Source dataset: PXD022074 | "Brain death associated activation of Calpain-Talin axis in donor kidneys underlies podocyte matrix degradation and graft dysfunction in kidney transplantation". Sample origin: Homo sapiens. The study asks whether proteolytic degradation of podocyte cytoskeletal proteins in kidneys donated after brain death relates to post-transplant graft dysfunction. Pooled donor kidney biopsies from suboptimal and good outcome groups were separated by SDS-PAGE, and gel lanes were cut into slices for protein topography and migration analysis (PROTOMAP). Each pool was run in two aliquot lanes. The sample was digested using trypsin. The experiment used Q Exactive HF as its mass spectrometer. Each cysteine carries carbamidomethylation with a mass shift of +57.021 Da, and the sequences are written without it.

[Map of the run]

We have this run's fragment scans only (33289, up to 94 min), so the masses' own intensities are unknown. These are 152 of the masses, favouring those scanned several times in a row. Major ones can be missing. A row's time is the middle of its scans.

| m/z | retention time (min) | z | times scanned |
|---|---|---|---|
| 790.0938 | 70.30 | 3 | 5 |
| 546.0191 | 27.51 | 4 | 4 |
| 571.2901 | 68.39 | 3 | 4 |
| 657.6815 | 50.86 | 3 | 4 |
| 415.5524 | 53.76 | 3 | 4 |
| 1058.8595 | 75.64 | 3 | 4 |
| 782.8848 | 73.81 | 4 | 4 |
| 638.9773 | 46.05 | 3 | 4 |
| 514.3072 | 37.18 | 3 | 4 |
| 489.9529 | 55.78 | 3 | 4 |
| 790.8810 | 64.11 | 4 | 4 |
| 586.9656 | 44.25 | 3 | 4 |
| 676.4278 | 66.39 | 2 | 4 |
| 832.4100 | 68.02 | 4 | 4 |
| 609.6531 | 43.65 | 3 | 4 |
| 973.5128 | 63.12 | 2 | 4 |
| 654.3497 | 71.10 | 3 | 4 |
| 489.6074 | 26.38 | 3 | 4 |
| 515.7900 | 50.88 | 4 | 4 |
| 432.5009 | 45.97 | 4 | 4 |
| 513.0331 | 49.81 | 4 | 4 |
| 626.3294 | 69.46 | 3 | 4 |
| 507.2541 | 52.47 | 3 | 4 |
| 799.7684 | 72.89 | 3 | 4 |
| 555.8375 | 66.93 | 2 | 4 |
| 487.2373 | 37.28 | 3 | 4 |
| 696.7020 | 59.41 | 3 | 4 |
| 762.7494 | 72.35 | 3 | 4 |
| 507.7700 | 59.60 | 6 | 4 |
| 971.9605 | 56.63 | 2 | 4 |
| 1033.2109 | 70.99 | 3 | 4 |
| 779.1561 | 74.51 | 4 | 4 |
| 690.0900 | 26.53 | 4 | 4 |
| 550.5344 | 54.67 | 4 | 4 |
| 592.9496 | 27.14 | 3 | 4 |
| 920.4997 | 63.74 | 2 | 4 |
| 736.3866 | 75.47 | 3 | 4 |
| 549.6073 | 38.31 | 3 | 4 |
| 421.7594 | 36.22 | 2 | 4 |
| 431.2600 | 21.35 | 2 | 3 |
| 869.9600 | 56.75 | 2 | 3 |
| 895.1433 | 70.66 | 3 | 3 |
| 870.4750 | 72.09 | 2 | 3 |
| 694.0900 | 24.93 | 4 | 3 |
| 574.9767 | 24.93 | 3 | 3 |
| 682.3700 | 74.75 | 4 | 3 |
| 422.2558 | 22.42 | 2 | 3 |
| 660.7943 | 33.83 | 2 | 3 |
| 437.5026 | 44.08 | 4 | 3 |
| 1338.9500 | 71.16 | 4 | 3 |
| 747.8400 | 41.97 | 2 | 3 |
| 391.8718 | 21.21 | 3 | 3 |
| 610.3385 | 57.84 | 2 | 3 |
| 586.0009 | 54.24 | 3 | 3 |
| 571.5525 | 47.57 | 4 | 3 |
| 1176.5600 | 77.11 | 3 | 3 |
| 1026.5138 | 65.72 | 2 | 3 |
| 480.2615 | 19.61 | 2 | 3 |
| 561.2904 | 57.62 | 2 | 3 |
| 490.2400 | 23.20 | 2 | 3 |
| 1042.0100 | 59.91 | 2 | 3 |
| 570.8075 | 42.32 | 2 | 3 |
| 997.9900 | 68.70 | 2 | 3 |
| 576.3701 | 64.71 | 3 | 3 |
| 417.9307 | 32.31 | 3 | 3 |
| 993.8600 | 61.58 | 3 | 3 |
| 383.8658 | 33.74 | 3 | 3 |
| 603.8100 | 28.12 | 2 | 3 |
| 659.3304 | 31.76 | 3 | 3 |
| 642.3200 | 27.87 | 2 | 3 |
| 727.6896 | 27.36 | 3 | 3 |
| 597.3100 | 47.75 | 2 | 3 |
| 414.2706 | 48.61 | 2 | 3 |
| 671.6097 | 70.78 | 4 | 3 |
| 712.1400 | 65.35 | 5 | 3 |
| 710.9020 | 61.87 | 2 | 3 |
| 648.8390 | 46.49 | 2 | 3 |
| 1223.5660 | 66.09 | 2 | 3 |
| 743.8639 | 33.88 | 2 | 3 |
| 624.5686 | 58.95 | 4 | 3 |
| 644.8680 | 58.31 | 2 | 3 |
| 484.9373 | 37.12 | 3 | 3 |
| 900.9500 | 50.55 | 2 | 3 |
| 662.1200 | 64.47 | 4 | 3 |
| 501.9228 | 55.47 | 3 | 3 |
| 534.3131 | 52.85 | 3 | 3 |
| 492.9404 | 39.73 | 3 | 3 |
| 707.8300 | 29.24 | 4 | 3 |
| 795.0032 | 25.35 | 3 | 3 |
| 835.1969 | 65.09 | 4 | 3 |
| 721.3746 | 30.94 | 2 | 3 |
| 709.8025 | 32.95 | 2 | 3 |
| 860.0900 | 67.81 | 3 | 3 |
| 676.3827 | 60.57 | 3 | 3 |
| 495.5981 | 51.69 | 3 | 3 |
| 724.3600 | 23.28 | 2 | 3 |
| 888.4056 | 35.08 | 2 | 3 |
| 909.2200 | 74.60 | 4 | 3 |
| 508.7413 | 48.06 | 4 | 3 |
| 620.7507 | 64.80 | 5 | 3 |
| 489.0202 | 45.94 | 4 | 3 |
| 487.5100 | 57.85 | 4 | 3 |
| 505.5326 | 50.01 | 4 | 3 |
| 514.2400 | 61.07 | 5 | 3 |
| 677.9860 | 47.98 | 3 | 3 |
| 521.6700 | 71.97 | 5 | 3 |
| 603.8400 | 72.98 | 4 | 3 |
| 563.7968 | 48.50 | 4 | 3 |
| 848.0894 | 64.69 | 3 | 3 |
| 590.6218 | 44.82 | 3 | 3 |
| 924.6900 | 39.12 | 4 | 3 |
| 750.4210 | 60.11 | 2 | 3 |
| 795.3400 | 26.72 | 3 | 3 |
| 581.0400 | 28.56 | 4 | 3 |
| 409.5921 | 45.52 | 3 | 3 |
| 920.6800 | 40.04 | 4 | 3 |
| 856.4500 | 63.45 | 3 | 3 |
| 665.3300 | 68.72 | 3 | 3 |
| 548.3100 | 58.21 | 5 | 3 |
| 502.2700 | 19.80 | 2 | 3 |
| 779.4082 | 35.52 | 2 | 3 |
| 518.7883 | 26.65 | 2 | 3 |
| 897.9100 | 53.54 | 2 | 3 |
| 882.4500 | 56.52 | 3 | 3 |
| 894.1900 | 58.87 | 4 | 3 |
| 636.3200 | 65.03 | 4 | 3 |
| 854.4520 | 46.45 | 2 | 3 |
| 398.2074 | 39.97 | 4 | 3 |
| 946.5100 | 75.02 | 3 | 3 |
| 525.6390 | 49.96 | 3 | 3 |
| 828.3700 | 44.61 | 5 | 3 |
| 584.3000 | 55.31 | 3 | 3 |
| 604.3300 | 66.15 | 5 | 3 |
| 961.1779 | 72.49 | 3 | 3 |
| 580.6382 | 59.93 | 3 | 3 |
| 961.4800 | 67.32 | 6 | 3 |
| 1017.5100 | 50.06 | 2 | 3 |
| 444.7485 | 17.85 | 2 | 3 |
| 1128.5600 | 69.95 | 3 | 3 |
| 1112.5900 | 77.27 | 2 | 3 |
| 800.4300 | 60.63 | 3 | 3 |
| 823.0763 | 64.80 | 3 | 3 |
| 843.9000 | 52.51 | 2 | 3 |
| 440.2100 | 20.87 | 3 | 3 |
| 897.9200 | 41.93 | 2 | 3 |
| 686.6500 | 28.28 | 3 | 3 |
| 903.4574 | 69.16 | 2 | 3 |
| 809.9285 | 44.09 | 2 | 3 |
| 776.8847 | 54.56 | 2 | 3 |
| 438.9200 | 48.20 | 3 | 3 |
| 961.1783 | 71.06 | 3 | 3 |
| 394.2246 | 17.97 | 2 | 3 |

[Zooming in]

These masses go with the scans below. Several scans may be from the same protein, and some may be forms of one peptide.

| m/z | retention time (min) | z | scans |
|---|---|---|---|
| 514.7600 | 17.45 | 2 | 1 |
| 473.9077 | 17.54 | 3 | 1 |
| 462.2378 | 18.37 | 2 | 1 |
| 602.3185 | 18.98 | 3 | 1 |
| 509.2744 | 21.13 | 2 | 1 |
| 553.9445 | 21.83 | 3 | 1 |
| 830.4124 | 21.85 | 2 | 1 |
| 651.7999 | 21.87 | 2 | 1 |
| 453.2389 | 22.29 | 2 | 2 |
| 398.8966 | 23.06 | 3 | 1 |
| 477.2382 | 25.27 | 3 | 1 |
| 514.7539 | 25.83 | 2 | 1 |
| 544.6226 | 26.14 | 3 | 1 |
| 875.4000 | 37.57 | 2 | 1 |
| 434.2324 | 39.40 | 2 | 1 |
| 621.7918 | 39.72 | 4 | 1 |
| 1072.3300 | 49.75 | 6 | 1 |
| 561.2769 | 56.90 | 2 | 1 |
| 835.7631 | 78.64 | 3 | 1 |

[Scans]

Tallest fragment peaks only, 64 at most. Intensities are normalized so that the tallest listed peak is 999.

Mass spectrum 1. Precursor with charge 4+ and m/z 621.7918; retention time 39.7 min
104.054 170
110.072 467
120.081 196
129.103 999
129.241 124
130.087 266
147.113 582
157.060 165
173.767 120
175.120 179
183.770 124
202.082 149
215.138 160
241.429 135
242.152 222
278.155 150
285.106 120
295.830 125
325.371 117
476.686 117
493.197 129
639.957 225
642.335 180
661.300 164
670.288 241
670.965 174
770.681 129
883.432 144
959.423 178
Top candidate: no peptide assigned

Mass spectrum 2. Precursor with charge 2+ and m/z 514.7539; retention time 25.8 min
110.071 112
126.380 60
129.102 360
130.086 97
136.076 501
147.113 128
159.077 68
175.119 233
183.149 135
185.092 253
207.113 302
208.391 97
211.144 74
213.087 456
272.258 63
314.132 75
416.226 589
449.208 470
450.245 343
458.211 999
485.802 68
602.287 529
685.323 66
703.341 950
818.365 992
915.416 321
Top candidate: LPDTGEGPSR
Posterior probability: 0.99
Source protein: Tensin-3 (TNS3, Q68CZ2)
Peak identities:
110.071 112 ?
126.380 60 ?
129.102 360 ?
130.086 97 ?
136.076 501 ?
147.113 128 ?
159.077 68 int TG
175.119 233 y1
183.149 135 a2
185.092 253 int PS
207.113 302 ?
208.391 97 ?
211.144 74 b2
213.087 456 int PD
272.258 63 ?
314.132 75 int PDT
416.226 589 y4
449.208 470 y9-18(2+)
450.245 343 ?
458.211 999 y9(2+)
485.802 68 ?
602.287 529 y6
685.323 66 y7-18
703.341 950 y7
818.365 992 y8
915.416 321 y9

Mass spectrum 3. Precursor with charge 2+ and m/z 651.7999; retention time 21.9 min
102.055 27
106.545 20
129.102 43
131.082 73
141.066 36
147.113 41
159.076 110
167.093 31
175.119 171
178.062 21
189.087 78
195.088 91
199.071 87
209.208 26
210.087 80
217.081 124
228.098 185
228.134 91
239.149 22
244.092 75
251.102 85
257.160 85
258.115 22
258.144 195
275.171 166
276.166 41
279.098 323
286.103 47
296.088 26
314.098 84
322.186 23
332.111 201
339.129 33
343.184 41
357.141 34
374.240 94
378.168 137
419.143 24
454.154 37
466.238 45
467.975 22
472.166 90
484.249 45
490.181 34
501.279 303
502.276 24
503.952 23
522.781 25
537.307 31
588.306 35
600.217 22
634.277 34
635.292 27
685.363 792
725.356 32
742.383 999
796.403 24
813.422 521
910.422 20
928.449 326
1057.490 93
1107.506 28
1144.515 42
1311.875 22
Top candidate: ASSEDAGPSPQTR
Posterior probability: 0.99
Source protein: Sickle tail protein homolog (KIAA1217, Q5T5P2)
Peak identities:
102.055 27 imm E
106.545 20 ?
129.102 43 ?
131.082 73 a2
141.066 36 b2-18
147.113 41 ?
159.076 110 b2
167.093 31 ?
175.119 171 y1
178.062 21 ?
189.087 78 int SE-28
195.088 91 ?
199.071 87 int SE-18
209.208 26 ?
210.087 80 ?
217.081 124 int SE
228.098 185 b3-18
228.134 91 ?
239.149 22 ?
244.092 75 int DAG
251.102 85 ?
257.160 85 ?
258.115 22 ?
258.144 195 ?
275.171 166 ?
276.166 41 y2
279.098 323 ?
286.103 47 ?
296.088 26 ?
314.098 84 int SED-18
322.186 23 ?
332.111 201 int SED
339.129 33 ?
343.184 41 y6(2+)
357.141 34 b4-18
374.240 94 ?
378.168 137 ?
419.143 24 int SSED
454.154 37 ?
466.238 45 ?
467.975 22 ?
472.166 90 b5-18
484.249 45 y4-17
490.181 34 b5
501.279 303 y4
502.276 24 ?
503.952 23 ?
522.781 25 ?
537.307 31 ?
588.306 35 y5
600.217 22 ?
634.277 34 ?
635.292 27 ?
685.363 792 y6
725.356 32 y7-17
742.383 999 y7
796.403 24 ?
813.422 521 y8
910.422 20 ?
928.449 326 y9
1057.490 93 y10
1107.506 28 ?
1144.515 42 y11
1311.875 22 ?

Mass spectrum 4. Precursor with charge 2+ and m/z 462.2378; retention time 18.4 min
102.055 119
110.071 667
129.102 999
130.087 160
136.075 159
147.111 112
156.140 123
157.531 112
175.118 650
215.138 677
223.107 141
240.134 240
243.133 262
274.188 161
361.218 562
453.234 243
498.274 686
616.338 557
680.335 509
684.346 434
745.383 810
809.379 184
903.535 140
Top candidate: (-17.03)-QKGEHSVR
Posterior probability: 0.99
Source protein: Supervillin (SVIL, O95425)
Peak identities:
102.055 119 imm E
110.071 667 imm H
129.102 999 ?
130.087 160 ?
136.075 159 ?
147.111 112 ?
156.140 123 ?
157.531 112 ?
175.118 650 y1
215.138 677 ?
223.107 141 b2-17
240.134 240 b2
243.133 262 ?
274.188 161 y2
361.218 562 y3
453.234 243 precursor-18(2+)
498.274 686 y4
616.338 557 ?
680.335 509 ?
684.346 434 y6
745.383 810 ?
809.379 184 ?
903.535 140 ?

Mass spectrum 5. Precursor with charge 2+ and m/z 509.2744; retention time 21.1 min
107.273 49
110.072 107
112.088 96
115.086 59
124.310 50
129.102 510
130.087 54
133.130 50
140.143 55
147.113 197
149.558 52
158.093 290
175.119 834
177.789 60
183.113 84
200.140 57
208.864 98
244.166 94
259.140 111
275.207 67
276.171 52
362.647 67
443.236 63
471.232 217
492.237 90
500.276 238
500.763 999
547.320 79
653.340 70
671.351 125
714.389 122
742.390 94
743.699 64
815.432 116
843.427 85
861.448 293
Top candidate: RGQELSATR
Posterior probability: 0.99
Source protein: Supervillin (SVIL, O95425)
Peak identities:
107.273 49 ?
110.072 107 ?
112.088 96 imm R-17
115.086 59 ?
124.310 50 ?
129.102 510 ?
130.087 54 ?
133.130 50 ?
140.143 55 ?
147.113 197 ?
149.558 52 ?
158.093 290 y1-17
175.119 834 y1
177.789 60 ?
183.113 84 ?
200.140 57 ?
208.864 98 ?
244.166 94 ?
259.140 111 y2-17
275.207 67 ?
276.171 52 y2
362.647 67 ?
443.236 63 a4
471.232 217 b4
492.237 90 ?
500.276 238 precursor-18(2+)
500.763 999 precursor-17(2+)
547.320 79 y5
653.340 70 b6-18
671.351 125 b6
714.389 122 a7
742.390 94 b7
743.699 64 ?
815.432 116 ?
843.427 85 b8
861.448 293 y8

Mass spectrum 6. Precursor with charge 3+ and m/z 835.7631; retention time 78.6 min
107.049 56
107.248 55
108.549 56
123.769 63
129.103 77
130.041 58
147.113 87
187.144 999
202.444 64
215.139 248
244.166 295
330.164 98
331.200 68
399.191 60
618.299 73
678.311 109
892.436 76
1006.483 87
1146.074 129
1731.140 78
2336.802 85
Top candidate: TLDSLEQTIKQLENTISEMSPK
Posterior probability: 0.90
Source protein: Sickle tail protein homolog (KIAA1217, Q5T5P2)
Peak identities:
107.049 56 ?
107.248 55 ?
108.549 56 ?
123.769 63 ?
129.103 77 y1-18
130.041 58 ?
147.113 87 y1
187.144 999 a2
202.444 64 ?
215.139 248 b2
244.166 295 y2
330.164 98 b3
331.200 68 y3
399.191 60 b4-18
618.299 73 ?
678.311 109 y6
892.436 76 y8
1006.483 87 y9
1146.074 129 y20(2+)
1731.140 78 ?
2336.802 85 ?

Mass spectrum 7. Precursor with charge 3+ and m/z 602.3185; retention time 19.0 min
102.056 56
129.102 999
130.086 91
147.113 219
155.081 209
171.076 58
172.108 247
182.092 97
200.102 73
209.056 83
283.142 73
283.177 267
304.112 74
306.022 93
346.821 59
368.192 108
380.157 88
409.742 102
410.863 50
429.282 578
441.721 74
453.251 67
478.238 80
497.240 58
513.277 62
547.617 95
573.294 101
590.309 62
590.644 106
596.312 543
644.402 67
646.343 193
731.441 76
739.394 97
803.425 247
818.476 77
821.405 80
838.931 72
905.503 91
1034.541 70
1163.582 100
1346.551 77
Top candidate: QAGASVKEESSSSKPGKK
Posterior probability: 0.99
Source protein: WASH complex subunit 2A (WASHC2A, Q641Q2) (or a close relative)
Peak identities:
102.056 56 imm E
129.102 999 y1-18
130.086 91 y1-17
147.113 219 y1
155.081 209 int PG
171.076 58 ?
172.108 247 a2
182.092 97 b2-18
200.102 73 b2
209.056 83 ?
283.142 73 ?
283.177 267 int KPG
304.112 74 int ESS
306.022 93 ?
346.821 59 ?
368.192 108 ?
380.157 88 ?
409.742 102 y8(2+)
410.863 50 ?
429.282 578 y4
441.721 74 b9-18(2+)
453.251 67 y9(2+)
478.238 80 ?
497.240 58 b6-17
513.277 62 ?
547.617 95 ?
573.294 101 y11-18(2+)
590.309 62 ?
590.644 106 ?
596.312 543 precursor-18(3+)
644.402 67 y6
646.343 193 y12(2+)
731.441 76 y7
739.394 97 y14(2+)
803.425 247 y16(2+)
818.476 77 y8
821.405 80 b17-17(2+)
838.931 72 y17(2+)
905.503 91 y9
1034.541 70 y10
1163.582 100 y11
1346.551 77 ?

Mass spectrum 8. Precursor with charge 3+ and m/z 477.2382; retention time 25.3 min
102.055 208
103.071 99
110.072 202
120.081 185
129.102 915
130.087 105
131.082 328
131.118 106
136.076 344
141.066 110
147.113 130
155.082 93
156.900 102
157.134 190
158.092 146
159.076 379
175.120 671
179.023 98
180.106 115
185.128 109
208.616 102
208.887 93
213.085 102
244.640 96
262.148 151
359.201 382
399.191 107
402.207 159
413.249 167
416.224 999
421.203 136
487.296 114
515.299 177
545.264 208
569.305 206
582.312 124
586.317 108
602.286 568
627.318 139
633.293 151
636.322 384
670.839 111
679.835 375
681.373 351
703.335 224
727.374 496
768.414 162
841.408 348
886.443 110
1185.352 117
Compared with scan 2, the neutral mass is about 401.20 Da heavier. Shared peaks include that scan's y1, y4, y6 and y7.
Top candidate: ASSRLPDTGEGPSR
Posterior probability: 0.99
Source protein: Tensin-3 (TNS3, Q68CZ2)
Peak identities:
102.055 208 imm E
103.071 99 ?
110.072 202 ?
120.081 185 ?
129.102 915 ?
130.087 105 ?
131.082 328 a2
131.118 106 ?
136.076 344 ?
141.066 110 b2-18
147.113 130 ?
155.082 93 int GP
156.900 102 ?
157.134 190 ?
158.092 146 y1-17
159.076 379 b2
175.120 671 y1
179.023 98 ?
180.106 115 y3(2+)
185.128 109 ?
208.616 102 y4(2+)
208.887 93 ?
213.085 102 int PD
244.640 96 ?
262.148 151 y2
359.201 382 y3
399.191 107 y4-17
402.207 159 b4
413.249 167 ?
416.224 999 y4
421.203 136 ?
487.296 114 a5
515.299 177 b5
545.264 208 y5
569.305 206 ?
582.312 124 ?
586.317 108 ?
602.286 568 y6
627.318 139 y12-18(2+)
633.293 151 ?
636.322 384 y12(2+)
670.839 111 y13-18(2+)
679.835 375 y13(2+)
681.373 351 ?
703.335 224 y7
727.374 496 b7
768.414 162 ?
841.408 348 ?
886.443 110 ?
1185.352 117 ?

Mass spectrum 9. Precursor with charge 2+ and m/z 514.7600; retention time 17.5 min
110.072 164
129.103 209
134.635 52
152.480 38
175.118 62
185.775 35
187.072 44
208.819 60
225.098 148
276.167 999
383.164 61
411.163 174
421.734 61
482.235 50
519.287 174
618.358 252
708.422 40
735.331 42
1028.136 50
Top candidate: ADSHVKDTR
Posterior probability: 0.99
Source protein: Sickle tail protein homolog (KIAA1217, Q5T5P2)
Peak identities:
110.072 164 imm H
129.103 209 ?
134.635 52 ?
152.480 38 ?
175.118 62 y1
185.775 35 ?
187.072 44 b2
208.819 60 ?
225.098 148 int SH
276.167 999 y2
383.164 61 ?
411.163 174 b4
421.734 61 ?
482.235 50 ?
519.287 174 y4
618.358 252 y5
708.422 40 ?
735.331 42 ?
1028.136 50 ?

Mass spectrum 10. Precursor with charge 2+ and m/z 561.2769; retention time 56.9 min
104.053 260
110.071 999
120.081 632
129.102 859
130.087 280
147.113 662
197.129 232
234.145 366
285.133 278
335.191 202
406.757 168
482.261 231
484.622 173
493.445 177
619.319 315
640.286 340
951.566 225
Top candidate: (-17.03)-QLMFHFTSK
Posterior probability: 0.99
Source protein: Cytochrome c oxidase subunit 3 (MT-CO3, P00414)
Peak identities:
104.053 260 imm M
110.071 999 imm H
120.081 632 imm F
129.102 859 y1-18
130.087 280 y1-17
147.113 662 y1
197.129 232 a2
234.145 366 y2
285.133 278 int FH
335.191 202 y3
406.757 168 ?
482.261 231 y4
484.622 173 ?
493.445 177 ?
619.319 315 y5
640.286 340 b5
951.566 225 ?

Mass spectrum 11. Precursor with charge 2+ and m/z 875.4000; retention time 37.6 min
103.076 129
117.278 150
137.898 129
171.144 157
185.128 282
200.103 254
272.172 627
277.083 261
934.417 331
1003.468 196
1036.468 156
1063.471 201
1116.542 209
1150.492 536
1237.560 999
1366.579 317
Top candidate: LAAQESSETEDMSVPR
Posterior probability: 0.90
Source protein: WASH complex subunit 2A (WASHC2A, Q641Q2)
Peak identities:
103.076 129 ?
117.278 150 ?
137.898 129 ?
171.144 157 ?
185.128 282 b2
200.103 254 int AQ
272.172 627 y2
277.083 261 ?
934.417 331 ?
1003.468 196 ?
1036.468 156 ?
1063.471 201 y9
1116.542 209 ?
1150.492 536 y10
1237.560 999 ?
1366.579 317 y12

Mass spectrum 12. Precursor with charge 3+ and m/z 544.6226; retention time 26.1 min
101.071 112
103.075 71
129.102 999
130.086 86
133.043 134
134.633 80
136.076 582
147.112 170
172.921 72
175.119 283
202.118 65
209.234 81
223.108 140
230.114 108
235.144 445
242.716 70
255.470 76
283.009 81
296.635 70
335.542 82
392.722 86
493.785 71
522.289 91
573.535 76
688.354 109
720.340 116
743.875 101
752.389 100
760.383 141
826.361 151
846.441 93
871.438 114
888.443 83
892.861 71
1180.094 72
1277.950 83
Top candidate: KQTLCLQAQREEK
Posterior probability: 0.90
Source protein: WASH complex subunit 2A (WASHC2A, Q641Q2)
Peak identities:
101.071 112 imm Q
103.075 71 ?
129.102 999 y1-18
130.086 86 y1-17
133.043 134 imm C(cam)
134.633 80 ?
136.076 582 ?
147.112 170 y1
172.921 72 ?
175.119 283 ?
202.118 65 ?
209.234 81 ?
223.108 140 ?
230.114 108 ?
235.144 445 ?
242.716 70 ?
255.470 76 ?
283.009 81 ?
296.635 70 ?
335.542 82 ?
392.722 86 ?
493.785 71 ?
522.289 91 ?
573.535 76 ?
688.354 109 y11(2+)
720.340 116 ?
743.875 101 y12-17(2+)
752.389 100 y12(2+)
760.383 141 y6
826.361 151 ?
846.441 93 ?
871.438 114 y7-17
888.443 83 y7
892.861 71 ?
1180.094 72 ?
1277.950 83 ?

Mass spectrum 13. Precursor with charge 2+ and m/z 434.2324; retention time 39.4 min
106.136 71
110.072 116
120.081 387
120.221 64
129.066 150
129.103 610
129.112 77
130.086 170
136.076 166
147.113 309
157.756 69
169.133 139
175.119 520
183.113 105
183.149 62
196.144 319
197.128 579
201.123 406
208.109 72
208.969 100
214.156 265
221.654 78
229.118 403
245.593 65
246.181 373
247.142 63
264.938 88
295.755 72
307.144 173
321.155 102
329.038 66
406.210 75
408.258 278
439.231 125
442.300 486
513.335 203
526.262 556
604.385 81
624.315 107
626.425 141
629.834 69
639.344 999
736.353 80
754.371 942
Top candidate: IDLSTYR
Posterior probability: 0.99
Source protein: Protein unc-13 homolog B (UNC13B, O14795)
Peak identities:
106.136 71 ?
110.072 116 ?
120.081 387 ?
120.221 64 ?
129.066 150 ?
129.103 610 ?
129.112 77 imm R
130.086 170 ?
136.076 166 imm Y
147.113 309 ?
157.756 69 ?
169.133 139 ?
175.119 520 y1
183.113 105 ?
183.149 62 ?
196.144 319 ?
197.128 579 ?
201.123 406 a2
208.109 72 ?
208.969 100 ?
214.156 265 ?
221.654 78 ?
229.118 403 b2
245.593 65 ?
246.181 373 ?
247.142 63 ?
264.938 88 ?
295.755 72 ?
307.144 173 ?
321.155 102 y2-17
329.038 66 ?
406.210 75 ?
408.258 278 ?
439.231 125 y3
442.300 486 ?
513.335 203 ?
526.262 556 y4
604.385 81 ?
624.315 107 ?
626.425 141 ?
629.834 69 ?
639.344 999 y5
736.353 80 ?
754.371 942 y6

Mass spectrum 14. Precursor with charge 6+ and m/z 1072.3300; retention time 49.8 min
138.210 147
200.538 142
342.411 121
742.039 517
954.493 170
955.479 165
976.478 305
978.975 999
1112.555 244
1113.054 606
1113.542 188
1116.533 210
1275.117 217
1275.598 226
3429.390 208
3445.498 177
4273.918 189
Top candidate: no peptide assigned

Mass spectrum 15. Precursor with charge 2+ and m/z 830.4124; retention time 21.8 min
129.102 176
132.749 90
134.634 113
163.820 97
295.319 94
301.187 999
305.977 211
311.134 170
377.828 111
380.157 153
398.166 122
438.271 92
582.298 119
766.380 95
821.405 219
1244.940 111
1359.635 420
Top candidate: (-17.03)-QAGASVKEESSSSKPGK
Posterior probability: 0.90
Source protein: WASH complex subunit 2A (WASHC2A, Q641Q2) (or a close relative)
Peak identities:
129.102 176 y1-18
132.749 90 ?
134.634 113 ?
163.820 97 ?
295.319 94 ?
301.187 999 y3
305.977 211 ?
311.134 170 b4
377.828 111 ?
380.157 153 b5-18
398.166 122 b5
438.271 92 ?
582.298 119 y11(2+)
766.380 95 y16-17(2+)
821.405 219 precursor-18(2+)
1244.940 111 ?
1359.635 420 b14

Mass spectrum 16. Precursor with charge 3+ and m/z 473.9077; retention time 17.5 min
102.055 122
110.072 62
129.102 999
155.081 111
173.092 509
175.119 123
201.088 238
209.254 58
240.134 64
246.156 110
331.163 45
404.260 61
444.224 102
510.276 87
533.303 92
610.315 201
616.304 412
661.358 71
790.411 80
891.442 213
Top candidate: AEAEKTEQEKTR
Posterior probability: 0.99
Source protein: WASH complex subunit 2A (WASHC2A, Q641Q2) (or a close relative)
Peak identities:
102.055 122 imm E
110.072 62 ?
129.102 999 ?
155.081 111 ?
173.092 509 a2
175.119 123 y1
201.088 238 b2
209.254 58 ?
240.134 64 ?
246.156 110 ?
331.163 45 ?
404.260 61 y3
444.224 102 ?
510.276 87 y8(2+)
533.303 92 y4
610.315 201 y10(2+)
616.304 412 ?
661.358 71 y5
790.411 80 y6
891.442 213 y7

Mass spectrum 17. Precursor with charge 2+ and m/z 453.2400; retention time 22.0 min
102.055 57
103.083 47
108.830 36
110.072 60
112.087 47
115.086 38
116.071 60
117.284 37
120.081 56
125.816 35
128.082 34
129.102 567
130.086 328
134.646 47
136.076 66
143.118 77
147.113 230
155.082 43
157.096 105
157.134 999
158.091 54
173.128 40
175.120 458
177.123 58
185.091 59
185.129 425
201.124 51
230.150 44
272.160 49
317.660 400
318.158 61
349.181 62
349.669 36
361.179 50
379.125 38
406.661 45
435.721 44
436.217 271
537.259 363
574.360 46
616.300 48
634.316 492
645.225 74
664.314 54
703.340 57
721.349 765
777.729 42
Top candidate: AISPTSSSR
Posterior probability: 0.99
Source protein: Protein unc-13 homolog B (UNC13B, O14795)
Peak identities:
102.055 57 ?
103.083 47 ?
108.830 36 ?
110.072 60 ?
112.087 47 imm R-17
115.086 38 ?
116.071 60 ?
117.284 37 ?
120.081 56 ?
125.816 35 ?
128.082 34 ?
129.102 567 ?
130.086 328 ?
134.646 47 ?
136.076 66 ?
143.118 77 ?
147.113 230 ?
155.082 43 ?
157.096 105 int SP-28
157.134 999 a2
158.091 54 y1-17
173.128 40 int IS-28
175.120 458 y1
177.123 58 ?
185.091 59 int SP
185.129 425 b2
201.124 51 int IS
230.150 44 ?
272.160 49 b3
317.660 400 y6(2+)
318.158 61 ?
349.181 62 y3
349.669 36 ?
361.179 50 y7(2+)
379.125 38 ?
406.661 45 ?
435.721 44 ?
436.217 271 y4
537.259 363 y5
574.360 46 ?
616.300 48 y6-18
634.316 492 y6
645.225 74 ?
664.314 54 ?
703.340 57 y7-18
721.349 765 y7
777.729 42 ?

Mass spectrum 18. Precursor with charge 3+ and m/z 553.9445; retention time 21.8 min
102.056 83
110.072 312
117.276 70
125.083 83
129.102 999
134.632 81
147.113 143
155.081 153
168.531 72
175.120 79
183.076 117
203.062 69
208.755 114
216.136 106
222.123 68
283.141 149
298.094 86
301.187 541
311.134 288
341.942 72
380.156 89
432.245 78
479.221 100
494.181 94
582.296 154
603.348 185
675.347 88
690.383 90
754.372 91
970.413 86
The same neutral mass as scan 15, at another charge and at about the same time. Recurring here: scan 15's b4, y3 and y11(2+).
Top candidate: (-17.03)-QAGASVKEESSSSKPGK
Posterior probability: 0.99
Source protein: WASH complex subunit 2A (WASHC2A, Q641Q2) (or a close relative)
Peak identities:
102.056 83 imm E
110.072 312 ?
117.276 70 ?
125.083 83 ?
129.102 999 y1-18
134.632 81 ?
147.113 143 y1
155.081 153 a2
168.531 72 ?
175.120 79 ?
183.076 117 b2
203.062 69 ?
208.755 114 ?
216.136 106 int SK
222.123 68 ?
283.141 149 a4
298.094 86 ?
301.187 541 y3
311.134 288 b4
341.942 72 ?
380.156 89 b5-18
432.245 78 ?
479.221 100 b6-18
494.181 94 ?
582.296 154 y11(2+)
603.348 185 y6
675.347 88 y13(2+)
690.383 90 y7
754.372 91 b8
970.413 86 ?

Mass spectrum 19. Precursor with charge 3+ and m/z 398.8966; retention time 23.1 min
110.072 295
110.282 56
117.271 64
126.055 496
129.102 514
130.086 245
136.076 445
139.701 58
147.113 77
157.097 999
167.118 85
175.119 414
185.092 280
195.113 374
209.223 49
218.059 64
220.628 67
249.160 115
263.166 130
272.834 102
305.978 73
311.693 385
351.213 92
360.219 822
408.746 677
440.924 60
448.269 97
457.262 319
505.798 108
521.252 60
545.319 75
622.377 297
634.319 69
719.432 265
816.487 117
Top candidate: SPPPPPPPPRR
Posterior probability: 0.99
Source protein: Sickle tail protein homolog (KIAA1217, Q5T5P2)
Peak identities:
110.072 295 ?
110.282 56 ?
117.271 64 ?
126.055 496 ?
129.102 514 ?
130.086 245 ?
136.076 445 ?
139.701 58 ?
147.113 77 ?
157.097 999 a2
167.118 85 int PP-28
175.119 414 y1
185.092 280 b2
195.113 374 int PP
209.223 49 ?
218.059 64 ?
220.628 67 ?
249.160 115 ?
263.166 130 y4(2+)
272.834 102 ?
305.978 73 ?
311.693 385 y5(2+)
351.213 92 int PPR
360.219 822 y6(2+)
408.746 677 y7(2+)
440.924 60 ?
448.269 97 int PPPR
457.262 319 ?
505.798 108 y9(2+)
521.252 60 ?
545.319 75 int PPPPR
622.377 297 y5
634.319 69 ?
719.432 265 y6
816.487 117 y7

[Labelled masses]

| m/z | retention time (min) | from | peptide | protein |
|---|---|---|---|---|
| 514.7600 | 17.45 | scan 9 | ADSHVKDTR | KIAA1217 |
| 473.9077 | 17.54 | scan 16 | AEAEKTEQEKTR | WASHC2A (or a close relative) |
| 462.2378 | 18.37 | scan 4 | (-17.03)-QKGEHSVR | SVIL |
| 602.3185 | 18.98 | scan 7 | QAGASVKEESSSSKPGKK | WASHC2A (or a close relative) |
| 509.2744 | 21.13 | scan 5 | RGQELSATR | SVIL |
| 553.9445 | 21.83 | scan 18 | (-17.03)-QAGASVKEESSSSKPGK | WASHC2A (or a close relative) |
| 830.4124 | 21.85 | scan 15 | (-17.03)-QAGASVKEESSSSKPGK | WASHC2A (or a close relative) |
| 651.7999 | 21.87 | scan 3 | ASSEDAGPSPQTR | KIAA1217 |
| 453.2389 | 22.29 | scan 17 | AISPTSSSR | UNC13B |
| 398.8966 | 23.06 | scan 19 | SPPPPPPPPRR | KIAA1217 |
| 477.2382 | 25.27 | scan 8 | ASSRLPDTGEGPSR | TNS3 |
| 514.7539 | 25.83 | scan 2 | LPDTGEGPSR | TNS3 |
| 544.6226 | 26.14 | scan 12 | KQTLCLQAQREEK | WASHC2A |
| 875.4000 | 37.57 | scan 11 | LAAQESSETEDMSVPR | WASHC2A |
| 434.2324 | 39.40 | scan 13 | IDLSTYR | UNC13B |
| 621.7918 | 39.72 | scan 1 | unknown | - |
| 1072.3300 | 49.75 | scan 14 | unknown | - |
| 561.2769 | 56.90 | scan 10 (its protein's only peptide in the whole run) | (-17.03)-QLMFHFTSK | MT-CO3 (rests on one peptide) |
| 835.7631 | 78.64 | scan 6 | TLDSLEQTIKQLENTISEMSPK | KIAA1217 |

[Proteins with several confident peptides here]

- Scans 2 and 8: 2 peptides of Tensin-3 (TNS3, Q68CZ2). These scans cover residues 742-755 of its 1445 residues.
- Scans 3, 6, 9 and 19: 4 peptides of Sickle tail protein homolog (KIAA1217, Q5T5P2). These scans cover residues 1044-1054, 1083-1095, 1159-1167 and 1665-1686 of its 1943 residues.
- Scans 4 and 5: 2 peptides of Supervillin (SVIL, O95425). These scans cover residues 207-215 and 1797-1804 of its 2214 residues.
- Scans 7, 11, 12, 15, 16 and 18: 5 peptides of WASH complex subunit 2A (WASHC2A, Q641Q2). These scans cover residues 111-122, 386-403, 590-602 and 1048-1063 of its 1341 residues. 3 of the peptides could also come from a close relative.
- Scans 13 and 17: 2 peptides of Protein unc-13 homolog B (UNC13B, O14795). These scans cover residues 252-260 and 870-876 of its 1591 residues.